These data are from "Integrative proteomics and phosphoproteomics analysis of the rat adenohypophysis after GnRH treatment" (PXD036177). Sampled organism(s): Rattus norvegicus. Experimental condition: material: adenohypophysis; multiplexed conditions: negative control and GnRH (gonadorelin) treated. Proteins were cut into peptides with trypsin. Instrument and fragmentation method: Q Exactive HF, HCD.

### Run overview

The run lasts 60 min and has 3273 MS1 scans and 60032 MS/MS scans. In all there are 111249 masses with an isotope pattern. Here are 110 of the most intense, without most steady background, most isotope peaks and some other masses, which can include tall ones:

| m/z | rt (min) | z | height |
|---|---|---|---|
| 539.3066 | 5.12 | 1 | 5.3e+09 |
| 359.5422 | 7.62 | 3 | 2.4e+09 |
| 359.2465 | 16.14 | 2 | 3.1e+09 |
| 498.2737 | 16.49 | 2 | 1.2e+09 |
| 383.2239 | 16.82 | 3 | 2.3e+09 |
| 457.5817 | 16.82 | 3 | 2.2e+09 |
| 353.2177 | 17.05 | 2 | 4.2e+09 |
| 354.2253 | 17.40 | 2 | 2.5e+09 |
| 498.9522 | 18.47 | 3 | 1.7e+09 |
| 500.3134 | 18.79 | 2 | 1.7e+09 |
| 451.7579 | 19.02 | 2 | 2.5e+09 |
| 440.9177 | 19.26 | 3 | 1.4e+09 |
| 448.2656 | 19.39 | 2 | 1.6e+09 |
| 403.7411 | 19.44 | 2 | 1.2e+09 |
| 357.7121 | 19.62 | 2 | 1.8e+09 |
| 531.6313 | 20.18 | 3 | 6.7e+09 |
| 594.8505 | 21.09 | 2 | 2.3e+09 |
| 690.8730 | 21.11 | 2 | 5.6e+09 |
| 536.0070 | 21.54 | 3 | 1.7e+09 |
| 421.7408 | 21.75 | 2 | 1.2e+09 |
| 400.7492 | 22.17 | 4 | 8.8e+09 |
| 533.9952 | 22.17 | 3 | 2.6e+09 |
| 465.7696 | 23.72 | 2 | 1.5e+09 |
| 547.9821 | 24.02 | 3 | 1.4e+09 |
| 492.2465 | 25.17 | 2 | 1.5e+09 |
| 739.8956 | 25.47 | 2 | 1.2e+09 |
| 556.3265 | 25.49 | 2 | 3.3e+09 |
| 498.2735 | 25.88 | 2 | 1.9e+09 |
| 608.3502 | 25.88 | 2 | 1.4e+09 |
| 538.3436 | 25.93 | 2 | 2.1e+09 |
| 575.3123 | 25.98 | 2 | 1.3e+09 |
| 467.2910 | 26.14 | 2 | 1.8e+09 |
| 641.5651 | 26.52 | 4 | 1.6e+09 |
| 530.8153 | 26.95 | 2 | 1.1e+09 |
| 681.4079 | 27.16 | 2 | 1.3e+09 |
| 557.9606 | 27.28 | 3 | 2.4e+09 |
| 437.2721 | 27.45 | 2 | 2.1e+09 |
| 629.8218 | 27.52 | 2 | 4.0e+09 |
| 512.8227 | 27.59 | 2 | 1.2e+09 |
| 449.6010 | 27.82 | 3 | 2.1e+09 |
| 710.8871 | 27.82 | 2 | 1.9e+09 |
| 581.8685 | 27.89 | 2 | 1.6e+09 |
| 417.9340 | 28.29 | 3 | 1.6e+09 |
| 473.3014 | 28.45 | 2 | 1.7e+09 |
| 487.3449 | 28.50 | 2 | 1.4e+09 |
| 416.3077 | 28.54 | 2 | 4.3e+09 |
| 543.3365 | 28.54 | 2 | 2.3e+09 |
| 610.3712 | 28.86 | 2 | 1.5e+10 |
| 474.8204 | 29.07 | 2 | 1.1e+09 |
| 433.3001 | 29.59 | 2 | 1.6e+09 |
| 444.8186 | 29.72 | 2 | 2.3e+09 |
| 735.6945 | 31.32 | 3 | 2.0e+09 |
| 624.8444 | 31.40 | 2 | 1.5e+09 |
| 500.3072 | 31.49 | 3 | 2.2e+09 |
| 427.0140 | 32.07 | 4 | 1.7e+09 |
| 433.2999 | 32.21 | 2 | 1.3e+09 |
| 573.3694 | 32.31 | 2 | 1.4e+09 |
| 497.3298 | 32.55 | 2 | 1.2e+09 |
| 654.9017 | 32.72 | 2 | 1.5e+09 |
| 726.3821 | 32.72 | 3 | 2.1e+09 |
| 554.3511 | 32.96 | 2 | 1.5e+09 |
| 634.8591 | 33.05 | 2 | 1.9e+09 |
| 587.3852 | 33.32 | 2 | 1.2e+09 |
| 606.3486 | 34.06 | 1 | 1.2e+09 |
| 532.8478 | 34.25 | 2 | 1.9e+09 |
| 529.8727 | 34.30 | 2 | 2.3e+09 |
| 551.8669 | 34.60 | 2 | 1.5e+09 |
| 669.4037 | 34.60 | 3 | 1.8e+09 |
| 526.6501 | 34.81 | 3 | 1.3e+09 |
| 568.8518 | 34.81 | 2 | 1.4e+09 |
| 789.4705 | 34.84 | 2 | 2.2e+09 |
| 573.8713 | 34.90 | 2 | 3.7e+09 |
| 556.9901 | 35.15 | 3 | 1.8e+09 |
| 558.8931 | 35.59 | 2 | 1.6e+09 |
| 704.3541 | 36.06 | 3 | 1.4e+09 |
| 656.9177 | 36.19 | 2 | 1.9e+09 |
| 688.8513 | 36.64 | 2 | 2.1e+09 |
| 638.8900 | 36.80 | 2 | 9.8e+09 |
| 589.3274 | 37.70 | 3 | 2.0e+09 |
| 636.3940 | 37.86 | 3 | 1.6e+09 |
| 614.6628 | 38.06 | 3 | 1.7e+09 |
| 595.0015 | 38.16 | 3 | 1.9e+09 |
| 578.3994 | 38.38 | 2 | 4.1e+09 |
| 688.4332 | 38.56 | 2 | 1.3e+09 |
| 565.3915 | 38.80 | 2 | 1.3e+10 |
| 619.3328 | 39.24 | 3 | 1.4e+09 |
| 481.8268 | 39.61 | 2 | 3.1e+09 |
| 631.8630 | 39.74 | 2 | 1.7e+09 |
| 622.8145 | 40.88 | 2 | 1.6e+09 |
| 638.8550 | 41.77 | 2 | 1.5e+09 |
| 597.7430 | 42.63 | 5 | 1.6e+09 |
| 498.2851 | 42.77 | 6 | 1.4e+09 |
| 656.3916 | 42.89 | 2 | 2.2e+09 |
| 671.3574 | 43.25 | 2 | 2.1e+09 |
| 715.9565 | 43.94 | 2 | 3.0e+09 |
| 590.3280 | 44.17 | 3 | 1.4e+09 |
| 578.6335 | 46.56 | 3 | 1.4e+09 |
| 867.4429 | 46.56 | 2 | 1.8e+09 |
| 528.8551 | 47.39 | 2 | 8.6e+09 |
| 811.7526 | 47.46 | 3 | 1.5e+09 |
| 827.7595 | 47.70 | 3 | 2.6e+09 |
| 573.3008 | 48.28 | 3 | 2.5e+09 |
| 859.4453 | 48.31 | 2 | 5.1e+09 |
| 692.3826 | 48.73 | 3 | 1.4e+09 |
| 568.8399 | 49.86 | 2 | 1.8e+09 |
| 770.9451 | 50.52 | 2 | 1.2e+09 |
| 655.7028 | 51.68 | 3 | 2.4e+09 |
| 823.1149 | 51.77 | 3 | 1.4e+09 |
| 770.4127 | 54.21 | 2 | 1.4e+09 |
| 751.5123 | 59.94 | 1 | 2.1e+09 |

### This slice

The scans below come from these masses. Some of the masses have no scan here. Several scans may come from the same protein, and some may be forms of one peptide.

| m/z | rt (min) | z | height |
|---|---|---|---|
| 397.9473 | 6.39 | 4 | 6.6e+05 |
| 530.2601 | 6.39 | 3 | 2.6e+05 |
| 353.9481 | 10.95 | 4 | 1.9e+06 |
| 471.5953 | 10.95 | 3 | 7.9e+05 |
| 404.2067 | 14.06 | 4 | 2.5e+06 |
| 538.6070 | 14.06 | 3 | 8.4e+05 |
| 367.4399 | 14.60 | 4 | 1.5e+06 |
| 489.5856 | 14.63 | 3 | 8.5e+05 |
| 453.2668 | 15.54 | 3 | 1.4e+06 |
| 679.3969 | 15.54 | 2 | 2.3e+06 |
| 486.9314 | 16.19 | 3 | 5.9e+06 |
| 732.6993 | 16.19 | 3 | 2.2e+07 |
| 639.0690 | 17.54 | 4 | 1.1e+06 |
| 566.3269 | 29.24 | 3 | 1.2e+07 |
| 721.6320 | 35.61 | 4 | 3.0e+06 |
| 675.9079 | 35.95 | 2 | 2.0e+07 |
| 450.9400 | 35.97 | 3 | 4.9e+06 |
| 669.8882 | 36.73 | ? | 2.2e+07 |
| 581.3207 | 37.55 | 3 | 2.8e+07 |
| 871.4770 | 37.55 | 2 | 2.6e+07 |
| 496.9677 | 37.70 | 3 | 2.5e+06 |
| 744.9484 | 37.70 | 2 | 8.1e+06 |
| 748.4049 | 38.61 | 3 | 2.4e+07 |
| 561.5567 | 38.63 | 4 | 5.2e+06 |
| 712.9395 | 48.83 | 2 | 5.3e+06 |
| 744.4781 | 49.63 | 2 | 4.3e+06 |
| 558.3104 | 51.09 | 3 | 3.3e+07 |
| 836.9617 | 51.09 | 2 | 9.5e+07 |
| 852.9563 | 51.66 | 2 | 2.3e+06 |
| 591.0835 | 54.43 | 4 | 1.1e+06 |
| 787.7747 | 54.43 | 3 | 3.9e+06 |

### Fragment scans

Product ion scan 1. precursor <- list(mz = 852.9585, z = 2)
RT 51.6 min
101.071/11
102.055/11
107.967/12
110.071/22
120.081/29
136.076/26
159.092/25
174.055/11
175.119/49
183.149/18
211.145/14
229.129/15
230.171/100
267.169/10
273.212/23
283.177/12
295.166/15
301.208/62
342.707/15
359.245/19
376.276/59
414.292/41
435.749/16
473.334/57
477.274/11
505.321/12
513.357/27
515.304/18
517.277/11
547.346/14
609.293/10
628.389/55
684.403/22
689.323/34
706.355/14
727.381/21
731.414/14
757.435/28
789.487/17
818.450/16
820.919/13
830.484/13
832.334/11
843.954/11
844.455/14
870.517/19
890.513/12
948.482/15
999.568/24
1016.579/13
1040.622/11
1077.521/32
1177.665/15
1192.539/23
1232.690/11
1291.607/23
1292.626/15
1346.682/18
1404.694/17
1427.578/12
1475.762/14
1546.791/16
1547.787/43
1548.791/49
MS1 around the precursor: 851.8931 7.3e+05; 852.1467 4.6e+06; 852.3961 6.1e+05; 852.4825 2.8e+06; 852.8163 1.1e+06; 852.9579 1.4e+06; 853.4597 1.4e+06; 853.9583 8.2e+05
Ranking:
  [TMT6plex]-ALVDELEW[Dioxidation]EIAR (confidence 0.90)
Fragment annotation: imm(E) at 102.055 | imm(W) at 159.092 | y1+ at 175.119 | y2-NH3+ at 229.129 | intact tag at 230.171 | a1+ at 273.212 | b1+ at 301.208 | y3+ at 359.245 | b2+ at 414.292 | b3+ at 513.357 | b4+ at 628.389 | y5-NH3+ at 689.323 | y5+ at 706.355 | b5+ at 757.435 | precursor-H2O++ at 843.954 | precursor-NH3++ at 844.455 | b6+ at 870.517 | y7+ at 948.482 | b7+ at 999.568 | y8+ at 1077.521 | y9+ at 1192.539 | y10+ at 1291.607 | b9+ at 1346.682 | y11+ at 1404.694

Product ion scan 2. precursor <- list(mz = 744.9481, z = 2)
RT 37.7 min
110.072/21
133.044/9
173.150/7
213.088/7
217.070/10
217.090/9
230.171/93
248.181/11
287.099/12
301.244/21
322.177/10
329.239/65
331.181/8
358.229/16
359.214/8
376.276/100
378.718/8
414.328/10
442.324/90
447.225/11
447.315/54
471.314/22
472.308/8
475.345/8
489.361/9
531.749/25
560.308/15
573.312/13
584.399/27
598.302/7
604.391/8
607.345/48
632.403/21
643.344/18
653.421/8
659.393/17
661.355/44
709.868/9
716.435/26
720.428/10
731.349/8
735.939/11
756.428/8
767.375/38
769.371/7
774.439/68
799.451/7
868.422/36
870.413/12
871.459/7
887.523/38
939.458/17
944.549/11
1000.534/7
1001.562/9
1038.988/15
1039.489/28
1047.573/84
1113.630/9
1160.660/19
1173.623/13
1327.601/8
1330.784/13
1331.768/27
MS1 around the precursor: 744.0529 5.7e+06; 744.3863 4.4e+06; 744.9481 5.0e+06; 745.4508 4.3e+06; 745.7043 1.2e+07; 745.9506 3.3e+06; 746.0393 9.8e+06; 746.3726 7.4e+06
Ranking:
  [TMT6plex]-VIPTEC[Carbamidomethyl]AIK[TMT6plex] (confidence 0.98)
Fragment annotation: imm(C(cam)) at 133.044 | intact tag at 230.171 | a1+ at 301.244 | b1+ at 329.239 | y1+ at 376.276 | a2+ at 414.328 | b2+ at 442.324 | y2+ at 489.361 | y4+ at 720.428 | precursor-H2O++ at 735.939 | b7+ at 1000.534 | y7+ at 1047.573 | y8+ at 1160.660

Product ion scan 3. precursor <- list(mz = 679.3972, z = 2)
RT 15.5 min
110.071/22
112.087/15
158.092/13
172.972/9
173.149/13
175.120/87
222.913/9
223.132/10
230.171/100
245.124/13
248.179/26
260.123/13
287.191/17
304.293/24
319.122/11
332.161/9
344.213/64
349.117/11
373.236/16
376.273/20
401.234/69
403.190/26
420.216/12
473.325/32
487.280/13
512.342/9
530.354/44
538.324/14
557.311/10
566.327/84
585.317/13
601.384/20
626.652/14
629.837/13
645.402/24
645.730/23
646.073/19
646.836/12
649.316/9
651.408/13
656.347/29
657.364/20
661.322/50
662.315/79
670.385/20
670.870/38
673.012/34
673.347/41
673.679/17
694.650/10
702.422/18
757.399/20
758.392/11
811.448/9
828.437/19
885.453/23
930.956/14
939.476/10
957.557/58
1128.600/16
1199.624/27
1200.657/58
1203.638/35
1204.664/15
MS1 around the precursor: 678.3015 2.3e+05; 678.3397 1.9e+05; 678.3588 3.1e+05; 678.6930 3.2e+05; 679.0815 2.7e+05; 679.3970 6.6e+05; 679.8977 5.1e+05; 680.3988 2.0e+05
Ranking:
  [TMT6plex]-GNPSATAGPK[TMT6plex] (confidence 0.99)
Fragment annotation: intact tag at 230.171 | internal SAT at 260.123 | b1+ at 287.191 | a2+ at 373.236 | y1+ at 376.273 | b2+ at 401.234 | y2+ at 473.325 | y3+ at 530.354 | b4+ at 585.317 | y4+ at 601.384 | b5+ at 656.347 | precursor-H2O++ at 670.385 | precursor-NH3++ at 670.870 | y5+ at 702.422 | b6+ at 757.399 | b7+ at 828.437 | b8+ at 885.453 | y8+ at 957.557

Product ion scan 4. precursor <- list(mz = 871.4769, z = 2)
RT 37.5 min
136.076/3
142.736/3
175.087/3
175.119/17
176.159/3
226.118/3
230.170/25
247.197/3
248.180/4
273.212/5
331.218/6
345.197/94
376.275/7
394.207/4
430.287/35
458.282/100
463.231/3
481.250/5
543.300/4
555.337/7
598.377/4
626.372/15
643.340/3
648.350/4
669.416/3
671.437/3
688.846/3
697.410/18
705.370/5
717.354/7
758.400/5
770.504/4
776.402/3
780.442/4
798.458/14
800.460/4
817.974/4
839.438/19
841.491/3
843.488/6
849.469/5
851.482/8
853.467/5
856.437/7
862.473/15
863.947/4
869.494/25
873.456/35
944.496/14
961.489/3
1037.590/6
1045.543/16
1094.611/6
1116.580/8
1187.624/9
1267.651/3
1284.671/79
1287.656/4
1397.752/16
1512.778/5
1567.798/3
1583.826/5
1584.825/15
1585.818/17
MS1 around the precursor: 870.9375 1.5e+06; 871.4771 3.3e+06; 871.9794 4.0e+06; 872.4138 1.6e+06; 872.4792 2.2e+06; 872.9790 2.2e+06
Ranking:
  [TMT6plex]-DLPAATAPAGPASFAR (confidence 0.99)
Fragment annotation: y1+ at 175.119 | internal PAG at 226.118 | intact tag at 230.170 | b1+ at 345.197 | internal PAGPA at 394.207 | a2+ at 430.287 | b2+ at 458.282 | y4-NH3+ at 463.231 | b3+ at 555.337 | a4+ at 598.377 | b4+ at 626.372 | y6+ at 648.350 | a5+ at 669.416 | b5+ at 697.410 | y7+ at 705.370 | y8-H2O+ at 758.400 | y8+ at 776.402 | b6-H2O+ at 780.442 | b6+ at 798.458 | b7-H2O+ at 851.482 | y9-NH3+ at 856.437 | precursor-H2O++ at 862.473 | b7+ at 869.494 | y9+ at 873.456 | y10+ at 944.496 | b9+ at 1037.590 | y11+ at 1045.543 | b10+ at 1094.611 | y12+ at 1116.580 | y13+ at 1187.624 | y14-NH3+ at 1267.651 | y14+ at 1284.671 | y15+ at 1397.752

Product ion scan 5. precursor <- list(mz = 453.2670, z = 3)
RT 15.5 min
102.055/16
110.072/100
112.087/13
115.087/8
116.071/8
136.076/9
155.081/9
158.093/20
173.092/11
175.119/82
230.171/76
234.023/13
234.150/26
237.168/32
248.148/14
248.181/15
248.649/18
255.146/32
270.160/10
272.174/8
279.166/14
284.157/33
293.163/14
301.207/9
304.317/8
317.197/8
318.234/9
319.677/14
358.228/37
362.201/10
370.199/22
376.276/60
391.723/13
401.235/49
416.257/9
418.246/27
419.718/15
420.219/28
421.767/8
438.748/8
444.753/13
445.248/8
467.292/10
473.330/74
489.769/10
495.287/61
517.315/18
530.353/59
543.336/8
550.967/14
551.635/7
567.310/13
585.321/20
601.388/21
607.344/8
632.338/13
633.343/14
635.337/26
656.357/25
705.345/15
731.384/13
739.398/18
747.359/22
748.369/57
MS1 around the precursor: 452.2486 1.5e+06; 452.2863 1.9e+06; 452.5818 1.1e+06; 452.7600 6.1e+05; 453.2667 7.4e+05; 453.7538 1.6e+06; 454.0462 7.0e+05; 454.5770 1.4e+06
Same neutral mass as scan 3, in a different charge state and at about the same time. Recurring here: scan 3's b2+, b4+, b5+, y1+, y2+, y3+ and y4+.
Ranking:
  [TMT6plex]-GNPSATAGPK[TMT6plex] (confidence 0.99)
Fragment annotation: intact tag at 230.171 | y2++ at 237.168 | y1+ at 376.276 | b2+ at 401.235 | y2+ at 473.330 | y3+ at 530.353 | b4-H2O+ at 567.310 | b4+ at 585.321 | y4+ at 601.388 | b5+ at 656.357 | b6-H2O+ at 739.398

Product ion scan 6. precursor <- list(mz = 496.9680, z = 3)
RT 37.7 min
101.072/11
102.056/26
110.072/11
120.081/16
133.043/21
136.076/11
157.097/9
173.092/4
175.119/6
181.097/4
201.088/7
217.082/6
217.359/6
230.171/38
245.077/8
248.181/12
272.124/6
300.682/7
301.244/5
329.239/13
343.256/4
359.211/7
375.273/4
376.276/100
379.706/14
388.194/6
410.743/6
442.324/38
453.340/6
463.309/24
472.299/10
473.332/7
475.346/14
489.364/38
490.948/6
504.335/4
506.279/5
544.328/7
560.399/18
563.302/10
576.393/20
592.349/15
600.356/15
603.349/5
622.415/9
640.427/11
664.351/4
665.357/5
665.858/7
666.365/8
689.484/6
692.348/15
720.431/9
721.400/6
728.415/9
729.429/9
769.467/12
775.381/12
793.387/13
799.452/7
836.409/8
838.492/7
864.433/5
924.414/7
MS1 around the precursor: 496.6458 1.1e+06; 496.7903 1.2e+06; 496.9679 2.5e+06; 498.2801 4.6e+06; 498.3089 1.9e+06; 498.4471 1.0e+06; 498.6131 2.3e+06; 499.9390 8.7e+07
Same neutral mass as scan 2, at another charge and at about the same time. The peaks in common include that scan's b1+, b2+, y1+, y2+ and y4+.
Ranking:
  [TMT6plex]-VIPTEC[Carbamidomethyl]AIK[TMT6plex] (confidence 0.99)
Fragment annotation: imm(E) at 102.056 | imm(C(cam)) at 133.043 | intact tag at 230.171 | a1+ at 301.244 | b1+ at 329.239 | y1+ at 376.276 | b2+ at 442.324 | y2+ at 489.364 | y3+ at 560.399 | b4-H2O+ at 622.415 | b4+ at 640.427 | y4+ at 720.431 | b5+ at 769.467

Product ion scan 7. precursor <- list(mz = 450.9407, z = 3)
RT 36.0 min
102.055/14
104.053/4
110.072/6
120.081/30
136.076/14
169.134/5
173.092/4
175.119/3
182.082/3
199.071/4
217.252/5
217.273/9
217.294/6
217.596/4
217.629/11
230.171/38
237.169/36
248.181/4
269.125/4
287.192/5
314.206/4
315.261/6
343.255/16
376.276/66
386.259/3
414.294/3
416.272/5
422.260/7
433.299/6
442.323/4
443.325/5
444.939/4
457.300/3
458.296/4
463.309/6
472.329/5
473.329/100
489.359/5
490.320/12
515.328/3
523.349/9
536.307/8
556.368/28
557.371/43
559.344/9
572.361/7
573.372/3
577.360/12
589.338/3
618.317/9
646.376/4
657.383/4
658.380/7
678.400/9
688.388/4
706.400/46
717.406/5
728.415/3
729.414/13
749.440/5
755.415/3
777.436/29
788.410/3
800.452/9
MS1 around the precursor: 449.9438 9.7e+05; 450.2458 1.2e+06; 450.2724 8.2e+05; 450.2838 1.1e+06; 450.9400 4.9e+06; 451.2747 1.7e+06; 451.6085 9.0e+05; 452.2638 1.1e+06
Ranking:
  [TMT6plex]-IFSEATPK[TMT6plex] (confidence 0.99)
Fragment annotation: imm(E) at 102.055 | imm(F) at 120.081 | internal AT at 173.092 | intact tag at 230.171 | y2++ at 237.169 | y4-H2O++ at 314.206 | a1+ at 315.261 | b1+ at 343.255 | y1+ at 376.276 | precursor-H2O+++ at 444.939 | y2+ at 473.329 | b2+ at 490.320 | y3-H2O+ at 556.368 | b3-H2O+ at 559.344 | b3+ at 577.360 | a4+ at 678.400 | b4-H2O+ at 688.388 | b4+ at 706.400 | a5+ at 749.440 | b5+ at 777.436

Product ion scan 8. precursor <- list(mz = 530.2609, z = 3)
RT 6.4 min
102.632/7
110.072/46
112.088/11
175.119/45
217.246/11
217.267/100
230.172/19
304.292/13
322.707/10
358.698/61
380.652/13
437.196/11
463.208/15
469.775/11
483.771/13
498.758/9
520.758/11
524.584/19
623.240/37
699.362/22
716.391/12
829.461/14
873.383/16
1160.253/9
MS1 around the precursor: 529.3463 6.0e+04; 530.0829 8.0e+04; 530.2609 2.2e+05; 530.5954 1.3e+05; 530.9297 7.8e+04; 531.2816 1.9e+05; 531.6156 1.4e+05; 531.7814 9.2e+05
Ranking:
  [TMT6plex]-RSQDLHC[Carbamidomethyl]GAC[Carbamidomethyl]R (confidence 0.99)
Fragment annotation: imm(H) at 110.072 | imm(R-NH3) at 112.088 | y1+ at 175.119 | intact tag at 230.172 | b4++ at 358.698 | y6++ at 380.652 | y7++ at 437.196 | y4+ at 463.208 | b6++ at 483.771 | precursor-NH3+++ at 524.584 | y5+ at 623.240 | b4-NH3+ at 699.362 | b4+ at 716.391 | y7+ at 873.383

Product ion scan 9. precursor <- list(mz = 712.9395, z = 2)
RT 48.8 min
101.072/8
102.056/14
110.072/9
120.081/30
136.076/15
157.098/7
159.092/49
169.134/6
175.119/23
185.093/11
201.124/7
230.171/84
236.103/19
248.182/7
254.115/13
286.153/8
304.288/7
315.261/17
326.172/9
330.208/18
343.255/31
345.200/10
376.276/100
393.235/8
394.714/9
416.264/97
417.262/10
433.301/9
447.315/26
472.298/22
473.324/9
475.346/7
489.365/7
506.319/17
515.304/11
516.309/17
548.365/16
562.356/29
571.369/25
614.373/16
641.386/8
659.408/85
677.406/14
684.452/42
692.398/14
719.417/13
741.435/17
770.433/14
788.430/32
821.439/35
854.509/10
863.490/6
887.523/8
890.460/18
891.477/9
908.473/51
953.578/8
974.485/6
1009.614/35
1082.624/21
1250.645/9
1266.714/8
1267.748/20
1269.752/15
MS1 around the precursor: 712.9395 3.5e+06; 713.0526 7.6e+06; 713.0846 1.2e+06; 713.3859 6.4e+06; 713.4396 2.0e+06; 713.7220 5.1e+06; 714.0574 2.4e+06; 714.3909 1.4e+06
Ranking:
  [TMT6plex]-IEVLPIDIGAR (confidence 0.99)
Fragment annotation: imm(E) at 102.056 | y1+ at 175.119 | intact tag at 230.171 | y3-NH3+ at 286.153 | a1+ at 315.261 | internal PID at 326.172 | b1+ at 343.255 | y4+ at 416.264 | b2+ at 472.298 | b3+ at 571.369 | b4+ at 684.452 | y7+ at 741.435 | y8+ at 854.509 | y9+ at 953.578 | b7+ at 1009.614 | y10+ at 1082.624

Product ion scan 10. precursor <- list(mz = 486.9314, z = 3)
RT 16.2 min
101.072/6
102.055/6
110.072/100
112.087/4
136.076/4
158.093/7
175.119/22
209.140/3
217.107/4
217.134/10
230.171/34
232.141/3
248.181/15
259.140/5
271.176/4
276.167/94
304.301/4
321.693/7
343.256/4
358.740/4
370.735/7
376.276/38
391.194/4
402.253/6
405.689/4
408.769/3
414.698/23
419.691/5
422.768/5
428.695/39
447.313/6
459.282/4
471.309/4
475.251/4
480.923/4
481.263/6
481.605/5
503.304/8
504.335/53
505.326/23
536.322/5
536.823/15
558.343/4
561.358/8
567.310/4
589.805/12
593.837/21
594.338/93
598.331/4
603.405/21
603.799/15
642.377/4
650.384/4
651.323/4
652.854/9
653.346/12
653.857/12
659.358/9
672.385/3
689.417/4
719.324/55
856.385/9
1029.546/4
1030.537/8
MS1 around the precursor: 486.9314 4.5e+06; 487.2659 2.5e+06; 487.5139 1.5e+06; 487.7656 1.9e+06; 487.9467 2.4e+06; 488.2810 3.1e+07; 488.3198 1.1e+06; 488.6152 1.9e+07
Ranking:
  [TMT6plex]-MNEDHVQK[TMT6plex] (confidence 0.99)
Fragment annotation: imm(Q) at 101.072 | imm(E) at 102.055 | imm(H) at 110.072 | intact tag at 230.171 | y4++ at 370.735 | y1+ at 376.276 | b5-H2O++ at 419.691 | b5++ at 428.695 | b2+ at 475.251 | precursor-H2O+++ at 480.923 | precursor-H2O+++ 13C at 481.263 | y2+ at 504.335 | y3+ at 603.405 | b4+ at 719.324 | b5+ at 856.385

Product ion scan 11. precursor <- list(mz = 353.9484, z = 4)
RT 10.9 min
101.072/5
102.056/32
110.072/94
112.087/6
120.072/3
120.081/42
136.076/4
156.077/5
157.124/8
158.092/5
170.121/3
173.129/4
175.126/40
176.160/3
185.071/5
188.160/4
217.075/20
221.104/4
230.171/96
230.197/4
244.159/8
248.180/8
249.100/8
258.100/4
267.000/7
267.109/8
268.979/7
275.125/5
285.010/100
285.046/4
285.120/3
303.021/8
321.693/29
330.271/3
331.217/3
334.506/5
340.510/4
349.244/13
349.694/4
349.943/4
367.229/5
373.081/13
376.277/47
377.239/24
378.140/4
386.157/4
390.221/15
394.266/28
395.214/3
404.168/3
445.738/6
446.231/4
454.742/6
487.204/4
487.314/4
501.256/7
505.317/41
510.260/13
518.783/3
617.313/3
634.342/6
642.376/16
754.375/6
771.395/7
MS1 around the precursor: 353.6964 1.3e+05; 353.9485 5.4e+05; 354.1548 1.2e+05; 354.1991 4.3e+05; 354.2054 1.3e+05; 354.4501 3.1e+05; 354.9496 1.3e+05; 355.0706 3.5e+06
Ranking:
  [TMT6plex]-FQEHHEK[TMT6plex] (confidence 0.99)
Fragment annotation: imm(Q) at 101.072 | imm(E) at 102.056 | imm(H) at 110.072 | imm(F) at 120.081 | intact tag at 230.171 | y2-H2O++ at 244.159 | internal EH-H2O at 249.100 | internal EH at 267.109 | internal HH at 275.125 | y3++ at 321.693 | a1+ at 349.244 | precursor-NH3++++ at 349.694 | precursor-NH3++++ 13C at 349.943 | y1+ at 376.277 | b1+ at 377.239 | internal EHH-H2O at 386.157 | y4++ at 390.221 | internal EHH at 404.168 | y5-H2O++ at 445.738 | y5-NH3++ at 446.231 | y5++ at 454.742 | y2-H2O+ at 487.314 | y2+ at 505.317 | y6-NH3++ at 510.260 | b3-NH3+ at 617.313 | b3+ at 634.342 | y3+ at 642.376 | b4-NH3+ at 754.375 | b4+ at 771.395

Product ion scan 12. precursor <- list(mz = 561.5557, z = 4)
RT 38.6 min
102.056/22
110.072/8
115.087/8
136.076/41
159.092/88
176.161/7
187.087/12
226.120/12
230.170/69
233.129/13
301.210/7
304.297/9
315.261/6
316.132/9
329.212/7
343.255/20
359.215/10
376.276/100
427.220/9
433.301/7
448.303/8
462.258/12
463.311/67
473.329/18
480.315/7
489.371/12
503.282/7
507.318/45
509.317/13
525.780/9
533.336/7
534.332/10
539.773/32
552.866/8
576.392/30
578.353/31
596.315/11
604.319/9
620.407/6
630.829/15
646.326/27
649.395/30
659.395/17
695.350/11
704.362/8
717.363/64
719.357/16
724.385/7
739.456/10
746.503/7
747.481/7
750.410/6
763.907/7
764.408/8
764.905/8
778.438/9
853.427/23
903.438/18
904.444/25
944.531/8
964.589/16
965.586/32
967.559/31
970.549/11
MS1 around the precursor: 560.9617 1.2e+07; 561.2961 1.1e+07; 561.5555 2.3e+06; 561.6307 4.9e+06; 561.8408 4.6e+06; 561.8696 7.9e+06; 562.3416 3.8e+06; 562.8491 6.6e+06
Ranking:
  [TMT6plex]-LDHEEPQLSEPYLSK[TMT6plex] (confidence 0.98)
Fragment annotation: imm(E) at 102.056 | imm(H) at 110.072 | imm(Y) at 136.076 | intact tag at 230.170 | a1+ at 315.261 | b1+ at 343.255 | y1+ at 376.276 | b5++ at 427.220 | y2+ at 463.311 | b7++ at 539.773 | y3+ at 576.392 | b8++ at 596.315 | b9-H2O++ at 630.829 | b10-H2O++ at 695.350 | b4+ at 724.385 | y4+ at 739.456 | b5+ at 853.427
Probably co-isolated: [TMT6plex]-EGTEAWEAAMK[TMT6plex], 3+, precursor 560.96. Ions: y2+ at 507.318 | y3+ at 578.353 | b4+ at 646.326 | y4+ at 649.395 | b5+ at 717.363 | y5+ at 778.438 | b6+ at 903.438

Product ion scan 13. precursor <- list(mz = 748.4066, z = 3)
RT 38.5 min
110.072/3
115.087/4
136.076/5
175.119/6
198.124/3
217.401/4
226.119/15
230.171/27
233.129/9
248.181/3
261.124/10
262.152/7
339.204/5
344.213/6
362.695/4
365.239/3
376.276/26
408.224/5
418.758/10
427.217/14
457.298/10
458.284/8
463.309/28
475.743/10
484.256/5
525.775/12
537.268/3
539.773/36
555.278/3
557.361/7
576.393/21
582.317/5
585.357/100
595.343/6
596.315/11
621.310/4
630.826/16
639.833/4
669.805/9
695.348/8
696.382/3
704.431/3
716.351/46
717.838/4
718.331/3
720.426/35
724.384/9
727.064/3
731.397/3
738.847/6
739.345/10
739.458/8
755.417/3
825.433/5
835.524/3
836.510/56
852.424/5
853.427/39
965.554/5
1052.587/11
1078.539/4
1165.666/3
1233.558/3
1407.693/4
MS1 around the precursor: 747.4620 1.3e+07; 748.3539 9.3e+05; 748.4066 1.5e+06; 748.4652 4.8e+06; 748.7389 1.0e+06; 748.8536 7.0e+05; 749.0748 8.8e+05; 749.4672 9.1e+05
The same neutral mass as scan 12, in a different charge state and at about the same time. Recurring here: scan 12's b5+, b5++, b7++, b8++, y1+, y2+, y3+ and y4+.
Ranking:
  [TMT6plex]-LDHEEPQLSEPYLSK[TMT6plex] (confidence 0.99)
Fragment annotation: imm(H) at 110.072 | imm(Y) at 136.076 | internal PQ-CO at 198.124 | internal PQ at 226.119 | intact tag at 230.171 | internal PY-CO at 233.129 | internal PY at 261.124 | internal PQL at 339.204 | b4++ at 362.695 | y1+ at 376.276 | y5++ at 418.758 | b5++ at 427.217 | b2+ at 458.284 | y2+ at 463.309 | b6++ at 475.743 | b7++ at 539.773 | internal PQLSE at 555.278 | y3+ at 576.393 | b3+ at 595.343 | b8++ at 596.315 | b9-H2O++ at 630.826 | b9++ at 639.833 | b10-H2O++ at 695.348 | b4+ at 724.384 | y4+ at 739.458 | a5+ at 825.433 | y5+ at 836.510 | b5+ at 853.427 | y6+ at 965.554 | y7+ at 1052.587 | b7+ at 1078.539 | y8+ at 1165.666 | b10+ at 1407.693

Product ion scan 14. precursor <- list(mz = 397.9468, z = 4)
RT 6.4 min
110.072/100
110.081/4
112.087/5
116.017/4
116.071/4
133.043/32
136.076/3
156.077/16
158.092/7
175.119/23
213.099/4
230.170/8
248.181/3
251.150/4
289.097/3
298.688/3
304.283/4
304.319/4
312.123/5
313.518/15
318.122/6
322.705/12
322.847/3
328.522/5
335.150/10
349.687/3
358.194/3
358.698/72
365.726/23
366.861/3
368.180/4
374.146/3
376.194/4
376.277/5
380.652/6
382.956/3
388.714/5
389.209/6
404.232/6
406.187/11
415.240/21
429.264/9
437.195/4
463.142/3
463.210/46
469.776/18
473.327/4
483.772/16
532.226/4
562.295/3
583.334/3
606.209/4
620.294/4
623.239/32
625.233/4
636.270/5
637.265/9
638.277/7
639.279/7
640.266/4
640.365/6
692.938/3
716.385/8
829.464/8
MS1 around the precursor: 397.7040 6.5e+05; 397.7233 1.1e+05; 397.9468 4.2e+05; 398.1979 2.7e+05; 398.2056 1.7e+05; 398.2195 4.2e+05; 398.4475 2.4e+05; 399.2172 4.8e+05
The same neutral mass as scan 8, at another charge and at about the same time. The peaks in common include scan 8's b4+, b4++, b6++, y1+, y4+, y5+, y6++ and y7++.
Ranking:
  [TMT6plex]-RSQDLHC[Carbamidomethyl]GAC[Carbamidomethyl]R (confidence 0.99)
Fragment annotation: imm(H) at 110.072 | imm(R-NH3) at 112.087 | imm(C(cam)) at 133.043 | y1-NH3+ at 158.092 | y1+ at 175.119 | intact tag at 230.170 | internal LH at 251.150 | internal C[Carbamidomethyl]GA at 289.097 | y5++ at 312.123 | y2-NH3+ at 318.122 | b6+++ at 322.847 | y2+ at 335.150 | b4++ at 358.698 | b7+++ at 376.194 | y6++ at 380.652 | y3+ at 406.187 | b5++ at 415.240 | y7++ at 437.195 | y4+ at 463.210 | b6++ at 483.772 | y5-NH3+ at 606.209 | y5+ at 623.239 | b4+ at 716.385 | b5+ at 829.464

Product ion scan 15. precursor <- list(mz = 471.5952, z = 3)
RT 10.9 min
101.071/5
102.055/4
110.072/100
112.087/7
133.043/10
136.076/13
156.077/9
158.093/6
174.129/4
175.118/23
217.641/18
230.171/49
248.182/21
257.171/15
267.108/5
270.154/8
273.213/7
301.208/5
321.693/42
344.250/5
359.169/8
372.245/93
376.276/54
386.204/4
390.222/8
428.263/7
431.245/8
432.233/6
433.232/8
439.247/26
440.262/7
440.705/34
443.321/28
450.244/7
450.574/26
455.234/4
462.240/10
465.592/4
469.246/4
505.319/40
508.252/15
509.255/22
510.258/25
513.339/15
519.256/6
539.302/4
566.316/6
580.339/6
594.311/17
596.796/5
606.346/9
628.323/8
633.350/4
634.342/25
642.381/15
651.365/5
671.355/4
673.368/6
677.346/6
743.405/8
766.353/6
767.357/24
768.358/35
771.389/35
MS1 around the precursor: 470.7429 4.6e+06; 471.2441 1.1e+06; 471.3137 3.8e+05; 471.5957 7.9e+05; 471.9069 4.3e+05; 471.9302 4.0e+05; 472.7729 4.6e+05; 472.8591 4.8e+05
Same neutral mass as scan 11, in a different charge state and at about the same time. Shared peaks include that scan's b3+, y1+, y2+, y3+, y3++ and y4++.
Ranking:
  [TMT6plex]-FQEHHEK[TMT6plex] (confidence 0.95)
Fragment annotation: imm(Q) at 101.071 | imm(E) at 102.055 | imm(H) at 110.072 | intact tag at 230.171 | y3++ at 321.693 | y1+ at 376.276 | b4++ at 386.204 | y4++ at 390.222 | precursor-H2O+++ at 465.592 | y2+ at 505.319 | b6++ at 519.256 | a3+ at 606.346 | b3+ at 634.342 | y3+ at 642.381

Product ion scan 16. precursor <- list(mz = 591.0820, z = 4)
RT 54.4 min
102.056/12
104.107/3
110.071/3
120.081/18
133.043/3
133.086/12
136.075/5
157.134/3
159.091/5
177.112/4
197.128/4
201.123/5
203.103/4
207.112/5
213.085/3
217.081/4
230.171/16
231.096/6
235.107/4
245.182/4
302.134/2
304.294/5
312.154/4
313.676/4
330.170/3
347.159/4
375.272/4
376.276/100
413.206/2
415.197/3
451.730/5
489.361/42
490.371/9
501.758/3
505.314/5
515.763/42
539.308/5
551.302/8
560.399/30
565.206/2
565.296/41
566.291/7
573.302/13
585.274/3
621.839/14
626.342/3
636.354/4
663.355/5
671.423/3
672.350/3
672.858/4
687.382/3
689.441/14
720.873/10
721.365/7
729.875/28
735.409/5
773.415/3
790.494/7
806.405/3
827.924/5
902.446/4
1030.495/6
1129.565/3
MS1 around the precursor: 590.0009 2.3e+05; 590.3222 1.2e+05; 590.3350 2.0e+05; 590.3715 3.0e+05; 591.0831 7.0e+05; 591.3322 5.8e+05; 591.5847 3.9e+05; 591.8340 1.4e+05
Ranking:
  [TMT6plex]-TAHSFEQVLTDITEAIK[TMT6plex] (confidence 0.99)
Fragment annotation: imm(E) at 102.056 | imm(H) at 110.071 | imm(F) at 120.081 | internal TE-CO at 203.103 | internal SF-CO at 207.112 | internal TE-H2O at 213.085 | internal TD at 217.081 | intact tag at 230.171 | internal TE at 231.096 | internal SF at 235.107 | y2++ at 245.182 | internal TEA at 302.134 | b4++ at 313.676 | y1+ at 376.276 | b6++ at 451.730 | y2+ at 489.361 | b7++ at 515.763 | b3+ at 539.308 | y3+ at 560.399 | b8++ at 565.296 | b9++ at 621.839 | b4+ at 626.342 | b10-H2O++ at 663.355 | y4-H2O+ at 671.423 | b10++ at 672.350 | b10++ 13C at 672.858 | y4+ at 689.441 | b11-H2O++ at 720.873 | b11-NH3++ at 721.365 | b11++ at 729.875 | b5+ at 773.415 | y5+ at 790.494 | b13-H2O++ at 827.924 | b6+ at 902.446 | b8+ at 1129.565

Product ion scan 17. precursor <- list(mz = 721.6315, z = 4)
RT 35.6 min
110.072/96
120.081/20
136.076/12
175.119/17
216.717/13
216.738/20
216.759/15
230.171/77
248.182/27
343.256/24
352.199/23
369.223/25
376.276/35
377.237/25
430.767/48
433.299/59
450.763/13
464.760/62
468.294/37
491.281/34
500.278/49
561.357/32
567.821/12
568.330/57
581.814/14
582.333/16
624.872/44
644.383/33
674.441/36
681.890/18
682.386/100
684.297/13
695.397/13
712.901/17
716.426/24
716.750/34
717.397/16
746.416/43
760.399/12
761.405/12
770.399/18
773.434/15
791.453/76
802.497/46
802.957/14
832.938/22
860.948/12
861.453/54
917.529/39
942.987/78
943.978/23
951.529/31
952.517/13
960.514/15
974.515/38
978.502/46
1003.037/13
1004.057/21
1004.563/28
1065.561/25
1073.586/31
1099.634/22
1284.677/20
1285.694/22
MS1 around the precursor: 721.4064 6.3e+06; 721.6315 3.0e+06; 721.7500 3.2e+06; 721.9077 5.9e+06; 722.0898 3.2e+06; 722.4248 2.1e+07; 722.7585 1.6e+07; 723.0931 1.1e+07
Ranking:
  [TMT6plex]-ESVVFHAYGGSLEDEK[TMT6plex]EDGK[TMT6plex] (confidence 0.90)
Fragment annotation: imm(H) at 110.072 | imm(F) at 120.081 | imm(Y) at 136.076 | intact tag at 230.171 | y1+ at 376.276 | y2+ at 433.299 | b6++ at 464.760 | b7++ at 500.278 | b8++ at 581.814 | y6++ at 582.333 | b4+ at 644.383 | b5-H2O+ at 773.434 | b5+ at 791.453 | y11++ at 832.938 | y12++ at 861.453 | y13++ at 942.987 | y14++ at 978.502
Probably co-isolated: [TMT6plex]-FNPVTGEVPPR, 2+, precursor 721.41. Ions: y1+ at 175.119 | y3+ at 369.223 | y4+ at 468.294 | b2+ at 491.281 | y9+ at 951.529 | b7+ at 974.515 | b8+ at 1073.586

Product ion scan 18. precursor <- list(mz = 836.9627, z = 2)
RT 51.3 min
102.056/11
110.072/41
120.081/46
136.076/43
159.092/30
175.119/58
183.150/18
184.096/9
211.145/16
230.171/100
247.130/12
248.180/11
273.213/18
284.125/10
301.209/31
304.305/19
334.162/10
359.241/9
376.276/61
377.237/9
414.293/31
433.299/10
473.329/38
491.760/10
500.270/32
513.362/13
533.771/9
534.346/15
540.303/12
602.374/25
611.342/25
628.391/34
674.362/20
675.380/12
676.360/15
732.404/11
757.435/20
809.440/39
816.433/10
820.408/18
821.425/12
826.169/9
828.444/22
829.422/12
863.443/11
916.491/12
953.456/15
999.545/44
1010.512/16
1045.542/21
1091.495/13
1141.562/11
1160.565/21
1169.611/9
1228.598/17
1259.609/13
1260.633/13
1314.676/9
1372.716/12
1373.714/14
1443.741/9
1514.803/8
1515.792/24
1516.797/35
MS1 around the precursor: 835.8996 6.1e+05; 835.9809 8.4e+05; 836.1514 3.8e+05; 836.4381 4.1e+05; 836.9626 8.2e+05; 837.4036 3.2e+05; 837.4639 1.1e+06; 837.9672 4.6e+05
Compared with scan 1, this peptide measures about 31.99 Da lighter. Recurring here: that scan's b1+, b2+, b3+, b4+, b5+, y1+ and y3+. Moved by the same mass: scan 1's b9+ to 1314.676, y5+ to 674.362, y7+ to 916.491, y8+ to 1045.542, y9+ to 1160.565.
Ranking:
  [TMT6plex]-ALVDELEWEIAR (confidence 0.99)
Fragment annotation: imm(E) at 102.056 | imm(W) at 159.092 | y1+ at 175.119 | intact tag at 230.171 | a1+ at 273.213 | b1+ at 301.209 | y3+ at 359.241 | b2+ at 414.293 | b3+ at 513.362 | b4+ at 628.391 | y5+ at 674.362 | b5+ at 757.435 | precursor-NH3++ at 828.444 | y7+ at 916.491 | b7+ at 999.545 | y8+ at 1045.542 | y9+ at 1160.565 | y10+ at 1259.609 | b9+ at 1314.676 | y11+ at 1372.716 | y11+ 13C at 1373.714

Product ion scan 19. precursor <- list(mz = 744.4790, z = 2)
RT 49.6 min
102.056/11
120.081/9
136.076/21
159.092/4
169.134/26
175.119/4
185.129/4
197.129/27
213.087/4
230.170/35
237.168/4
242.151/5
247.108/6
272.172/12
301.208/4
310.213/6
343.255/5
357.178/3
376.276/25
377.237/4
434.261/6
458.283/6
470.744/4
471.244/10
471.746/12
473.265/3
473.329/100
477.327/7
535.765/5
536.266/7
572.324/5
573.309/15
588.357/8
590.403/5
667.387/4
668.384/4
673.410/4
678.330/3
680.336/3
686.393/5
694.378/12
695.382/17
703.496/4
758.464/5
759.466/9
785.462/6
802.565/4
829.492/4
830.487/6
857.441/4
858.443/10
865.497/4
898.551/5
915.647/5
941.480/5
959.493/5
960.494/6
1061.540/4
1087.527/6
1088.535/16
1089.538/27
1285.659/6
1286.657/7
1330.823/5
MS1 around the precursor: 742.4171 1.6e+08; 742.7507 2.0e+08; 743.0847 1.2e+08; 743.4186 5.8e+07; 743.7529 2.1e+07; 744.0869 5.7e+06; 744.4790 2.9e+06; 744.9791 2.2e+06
Ranking:
  [TMT6plex]-LDDIVILTK[TMT6plex] (confidence 0.99)
Fragment annotation: intact tag at 230.170 | b1+ at 343.255 | y1+ at 376.276 | b2+ at 458.283 | y2+ at 477.327 | b3+ at 573.309 | y3+ at 590.403 | b4-H2O+ at 668.384 | b4+ at 686.393 | y4+ at 703.496 | b5+ at 785.462 | y5+ at 802.565 | b6+ at 898.551 | y6+ at 915.647

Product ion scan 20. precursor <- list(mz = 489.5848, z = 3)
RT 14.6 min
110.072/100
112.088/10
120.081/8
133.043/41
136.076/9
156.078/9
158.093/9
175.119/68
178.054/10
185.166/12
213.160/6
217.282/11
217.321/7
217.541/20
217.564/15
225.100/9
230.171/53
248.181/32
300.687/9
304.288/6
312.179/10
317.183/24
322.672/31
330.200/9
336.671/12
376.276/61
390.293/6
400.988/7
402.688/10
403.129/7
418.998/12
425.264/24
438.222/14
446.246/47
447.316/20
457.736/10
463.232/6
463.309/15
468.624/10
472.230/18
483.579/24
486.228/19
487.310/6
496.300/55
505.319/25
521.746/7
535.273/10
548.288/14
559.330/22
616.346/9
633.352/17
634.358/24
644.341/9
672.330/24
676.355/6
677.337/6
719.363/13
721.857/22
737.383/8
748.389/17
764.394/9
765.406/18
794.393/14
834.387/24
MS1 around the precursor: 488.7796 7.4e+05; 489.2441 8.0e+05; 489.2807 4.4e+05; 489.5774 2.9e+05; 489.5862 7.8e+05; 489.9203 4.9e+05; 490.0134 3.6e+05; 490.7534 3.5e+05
Ranking:
  [TMT6plex]-TDLC[Carbamidomethyl]DHALHR (confidence 0.99)
Fragment annotation: imm(H) at 110.072 | imm(R-NH3) at 112.088 | imm(C(cam)) at 133.043 | y1-NH3+ at 158.093 | y1+ at 175.119 | intact tag at 230.171 | y2+ at 312.179 | y5++ at 317.183 | y3+ at 425.264 | b2+ at 446.246 | precursor-H2O+++ at 483.579 | b6++ at 486.228 | y4+ at 496.300 | b7++ at 521.746 | b3+ at 559.330 | b4+ at 719.363 | y6+ at 748.389 | b5+ at 834.387

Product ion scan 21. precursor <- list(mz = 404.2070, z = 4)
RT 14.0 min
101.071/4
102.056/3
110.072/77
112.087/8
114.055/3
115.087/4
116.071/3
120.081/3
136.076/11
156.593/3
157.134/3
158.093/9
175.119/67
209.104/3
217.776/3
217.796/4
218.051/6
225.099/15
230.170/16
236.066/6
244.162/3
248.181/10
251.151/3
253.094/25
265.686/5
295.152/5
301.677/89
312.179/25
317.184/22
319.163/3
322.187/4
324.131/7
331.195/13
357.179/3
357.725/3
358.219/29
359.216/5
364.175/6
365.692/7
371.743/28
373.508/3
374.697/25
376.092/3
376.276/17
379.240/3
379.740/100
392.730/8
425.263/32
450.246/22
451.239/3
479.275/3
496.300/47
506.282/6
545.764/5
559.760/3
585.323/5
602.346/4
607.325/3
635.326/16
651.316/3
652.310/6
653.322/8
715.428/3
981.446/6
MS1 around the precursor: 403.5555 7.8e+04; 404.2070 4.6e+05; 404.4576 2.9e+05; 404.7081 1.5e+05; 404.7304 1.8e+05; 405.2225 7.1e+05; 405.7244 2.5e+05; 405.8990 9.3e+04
Compared with scan 20, the neutral mass is about 147.07 Da heavier. Recurring here: that scan's y1+, y2+, y3+, y4+ and y5++. Moved by the same mass, divided by the ion's charge: that scan's b5+ to 981.446 (b6+ here), b6++ to 559.760 (b7++ here).
Ranking:
  [TMT6plex]-RTDLC[Trioxidation]DHALHR (confidence 0.90)
Fragment annotation: imm(H) at 110.072 | imm(R-NH3) at 112.087 | y2++ at 156.593 | y1-NH3+ at 158.093 | y1+ at 175.119 | internal HA at 209.104 | internal DH-CO at 225.099 | intact tag at 230.170 | b2++ at 244.162 | internal LH at 251.151 | internal DH at 253.094 | y2-NH3+ at 295.152 | b3++ at 301.677 | y2+ at 312.179 | y5++ at 317.184 | internal HAL at 322.187 | internal DHA at 324.131 | b4++ at 358.219 | y6-H2O++ at 365.692 | b7+++ at 373.508 | y6++ at 374.697 | y3+ at 425.263 | y4-NH3+ at 479.275 | y4+ at 496.300 | b7++ at 559.760 | b3-NH3+ at 585.323 | b3+ at 602.346 | b4+ at 715.428 | b6+ at 981.446

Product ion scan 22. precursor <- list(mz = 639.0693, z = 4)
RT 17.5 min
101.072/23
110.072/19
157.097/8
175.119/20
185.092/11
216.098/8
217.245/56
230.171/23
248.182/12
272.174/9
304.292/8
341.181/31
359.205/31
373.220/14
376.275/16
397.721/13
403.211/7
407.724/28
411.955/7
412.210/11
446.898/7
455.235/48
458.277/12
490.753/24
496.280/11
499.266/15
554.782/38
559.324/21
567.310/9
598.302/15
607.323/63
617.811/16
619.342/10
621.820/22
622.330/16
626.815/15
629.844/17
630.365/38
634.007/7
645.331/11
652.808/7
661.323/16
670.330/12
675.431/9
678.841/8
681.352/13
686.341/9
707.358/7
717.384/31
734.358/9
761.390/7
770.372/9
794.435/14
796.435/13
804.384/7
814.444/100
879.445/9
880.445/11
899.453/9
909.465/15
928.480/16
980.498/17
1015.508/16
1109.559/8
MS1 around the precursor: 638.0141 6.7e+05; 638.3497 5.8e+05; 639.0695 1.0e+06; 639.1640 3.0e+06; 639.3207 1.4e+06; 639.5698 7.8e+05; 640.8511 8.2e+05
Ranking:
  [TMT6plex]-EHANIDAQSGSQASNPSATVSPR (confidence 0.99)
Fragment annotation: imm(Q) at 101.072 | imm(H) at 110.072 | internal PS-CO at 157.097 | y1+ at 175.119 | internal PS at 185.092 | internal QS at 216.098 | intact tag at 230.171 | y2+ at 272.174 | b4++ at 341.181 | y3+ at 359.205 | b5++ at 397.721 | y8++ at 407.724 | b6++ at 455.235 | y4+ at 458.277 | b7++ at 490.753 | b2+ at 496.280 | y10-H2O++ at 499.266 | b8++ at 554.782 | y5+ at 559.324 | b3+ at 567.310 | b9++ at 598.302 | b10-H2O++ at 617.811 | b10++ at 626.815 | y6+ at 630.365 | b11-H2O++ at 661.323 | b11++ at 670.330 | b4+ at 681.352 | y7+ at 717.384 | b12++ at 734.358 | b5+ at 794.435 | y8-H2O+ at 796.435 | b14-H2O++ at 804.384 | y8+ at 814.444 | b6+ at 909.465 | y9+ at 928.480 | b7+ at 980.498 | y10+ at 1015.508

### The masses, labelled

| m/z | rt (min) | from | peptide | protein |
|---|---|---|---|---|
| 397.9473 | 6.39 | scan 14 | [TMT6plex]-RSQDLHC[Carbamidomethyl]GAC[Carbamidomethyl]R | Cnpy2 |
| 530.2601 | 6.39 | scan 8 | [TMT6plex]-RSQDLHC[Carbamidomethyl]GAC[Carbamidomethyl]R | Cnpy2 |
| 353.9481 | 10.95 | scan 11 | [TMT6plex]-FQEHHEK[TMT6plex] | Usp6nl |
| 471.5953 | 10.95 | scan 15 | [TMT6plex]-FQEHHEK[TMT6plex] | Usp6nl |
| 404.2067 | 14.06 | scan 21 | [TMT6plex]-RTDLC[Trioxidation]DHALHR | Cnpy2 |
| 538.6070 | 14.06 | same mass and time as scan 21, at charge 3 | [TMT6plex]-RTDLC[Trioxidation]DHALHR | Cnpy2 |
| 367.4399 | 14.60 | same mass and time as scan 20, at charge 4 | [TMT6plex]-TDLC[Carbamidomethyl]DHALHR | Cnpy2 |
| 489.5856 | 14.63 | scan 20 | [TMT6plex]-TDLC[Carbamidomethyl]DHALHR | Cnpy2 |
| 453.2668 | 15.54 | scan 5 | [TMT6plex]-GNPSATAGPK[TMT6plex] | Dcx |
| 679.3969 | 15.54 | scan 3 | [TMT6plex]-GNPSATAGPK[TMT6plex] | Dcx |
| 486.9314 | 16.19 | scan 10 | [TMT6plex]-MNEDHVQK[TMT6plex] | Riok3 |
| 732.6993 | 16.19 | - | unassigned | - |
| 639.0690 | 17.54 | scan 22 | [TMT6plex]-EHANIDAQSGSQASNPSATVSPR | Sirt2 |
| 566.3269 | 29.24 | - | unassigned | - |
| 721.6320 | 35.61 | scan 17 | [TMT6plex]-ESVVFHAYGGSLEDEK[TMT6plex]EDGK[TMT6plex] | Riok3 |
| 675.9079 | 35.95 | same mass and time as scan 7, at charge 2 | [TMT6plex]-IFSEATPK[TMT6plex] | Sirt2 |
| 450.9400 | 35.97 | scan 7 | [TMT6plex]-IFSEATPK[TMT6plex] | Sirt2 |
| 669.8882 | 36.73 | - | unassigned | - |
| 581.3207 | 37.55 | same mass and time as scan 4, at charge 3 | [TMT6plex]-DLPAATAPAGPASFAR | Pgls |
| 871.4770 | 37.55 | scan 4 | [TMT6plex]-DLPAATAPAGPASFAR | Pgls |
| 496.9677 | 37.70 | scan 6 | [TMT6plex]-VIPTEC[Carbamidomethyl]AIK[TMT6plex] | Riok3 |
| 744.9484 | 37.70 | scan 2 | [TMT6plex]-VIPTEC[Carbamidomethyl]AIK[TMT6plex] | Riok3 |
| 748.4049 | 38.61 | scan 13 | [TMT6plex]-LDHEEPQLSEPYLSK[TMT6plex] | Gdap1l1 |
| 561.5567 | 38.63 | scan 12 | [TMT6plex]-LDHEEPQLSEPYLSK[TMT6plex] | Gdap1l1 |
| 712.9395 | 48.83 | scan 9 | [TMT6plex]-IEVLPIDIGAR | Usp6nl |
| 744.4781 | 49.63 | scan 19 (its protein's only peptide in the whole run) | [TMT6plex]-LDDIVILTK[TMT6plex] | Lysmd3 (rests on one peptide) |
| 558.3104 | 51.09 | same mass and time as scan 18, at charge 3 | [TMT6plex]-ALVDELEWEIAR | Cnpy2 |
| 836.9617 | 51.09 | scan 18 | [TMT6plex]-ALVDELEWEIAR | Cnpy2 |
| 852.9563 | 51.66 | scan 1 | [TMT6plex]-ALVDELEW[Dioxidation]EIAR | Cnpy2 |
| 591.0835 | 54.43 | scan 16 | [TMT6plex]-TAHSFEQVLTDITEAIK[TMT6plex] | Dcx (or a close relative) |
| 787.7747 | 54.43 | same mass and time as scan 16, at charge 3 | [TMT6plex]-TAHSFEQVLTDITEAIK[TMT6plex] | Dcx (or a close relative) |

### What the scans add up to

- Scans 1, 8, 14, 18, 20 and 21: 4 peptides of Canopy 2 homolog (Zebrafish) (Cnpy2, A0A8I6APW9). These scans cover residues 22-44 and 167-177 of its 182 residues.
- Scans 2, 6, 10 and 17: 3 peptides of Serine/threonine-protein kinase RIO3 (Riok3, D3ZND9). These scans cover residues 262-290 and 501-508 of its 529 residues.
- Scans 3, 5 and 16: 2 peptides of Neuronal migration protein doublecortin (Dcx, Q9ESI7). These scans cover residues 203-219 and 276-285 of its 365 residues. 1 of the peptides could also come from a close relative.
- Scans 7 and 22: 2 peptides of NAD-dependent protein deacetylase sirtuin-2 (Sirt2, Q5RJQ4). These scans cover residues 176-183 and 310-332 of its 350 residues.
- Scans 9, 11 and 15: 2 peptides of USP6 N-terminal-like protein (Usp6nl, A0A8I6AXD4). These scans cover residues 257-263 and 707-717 of its 839 residues.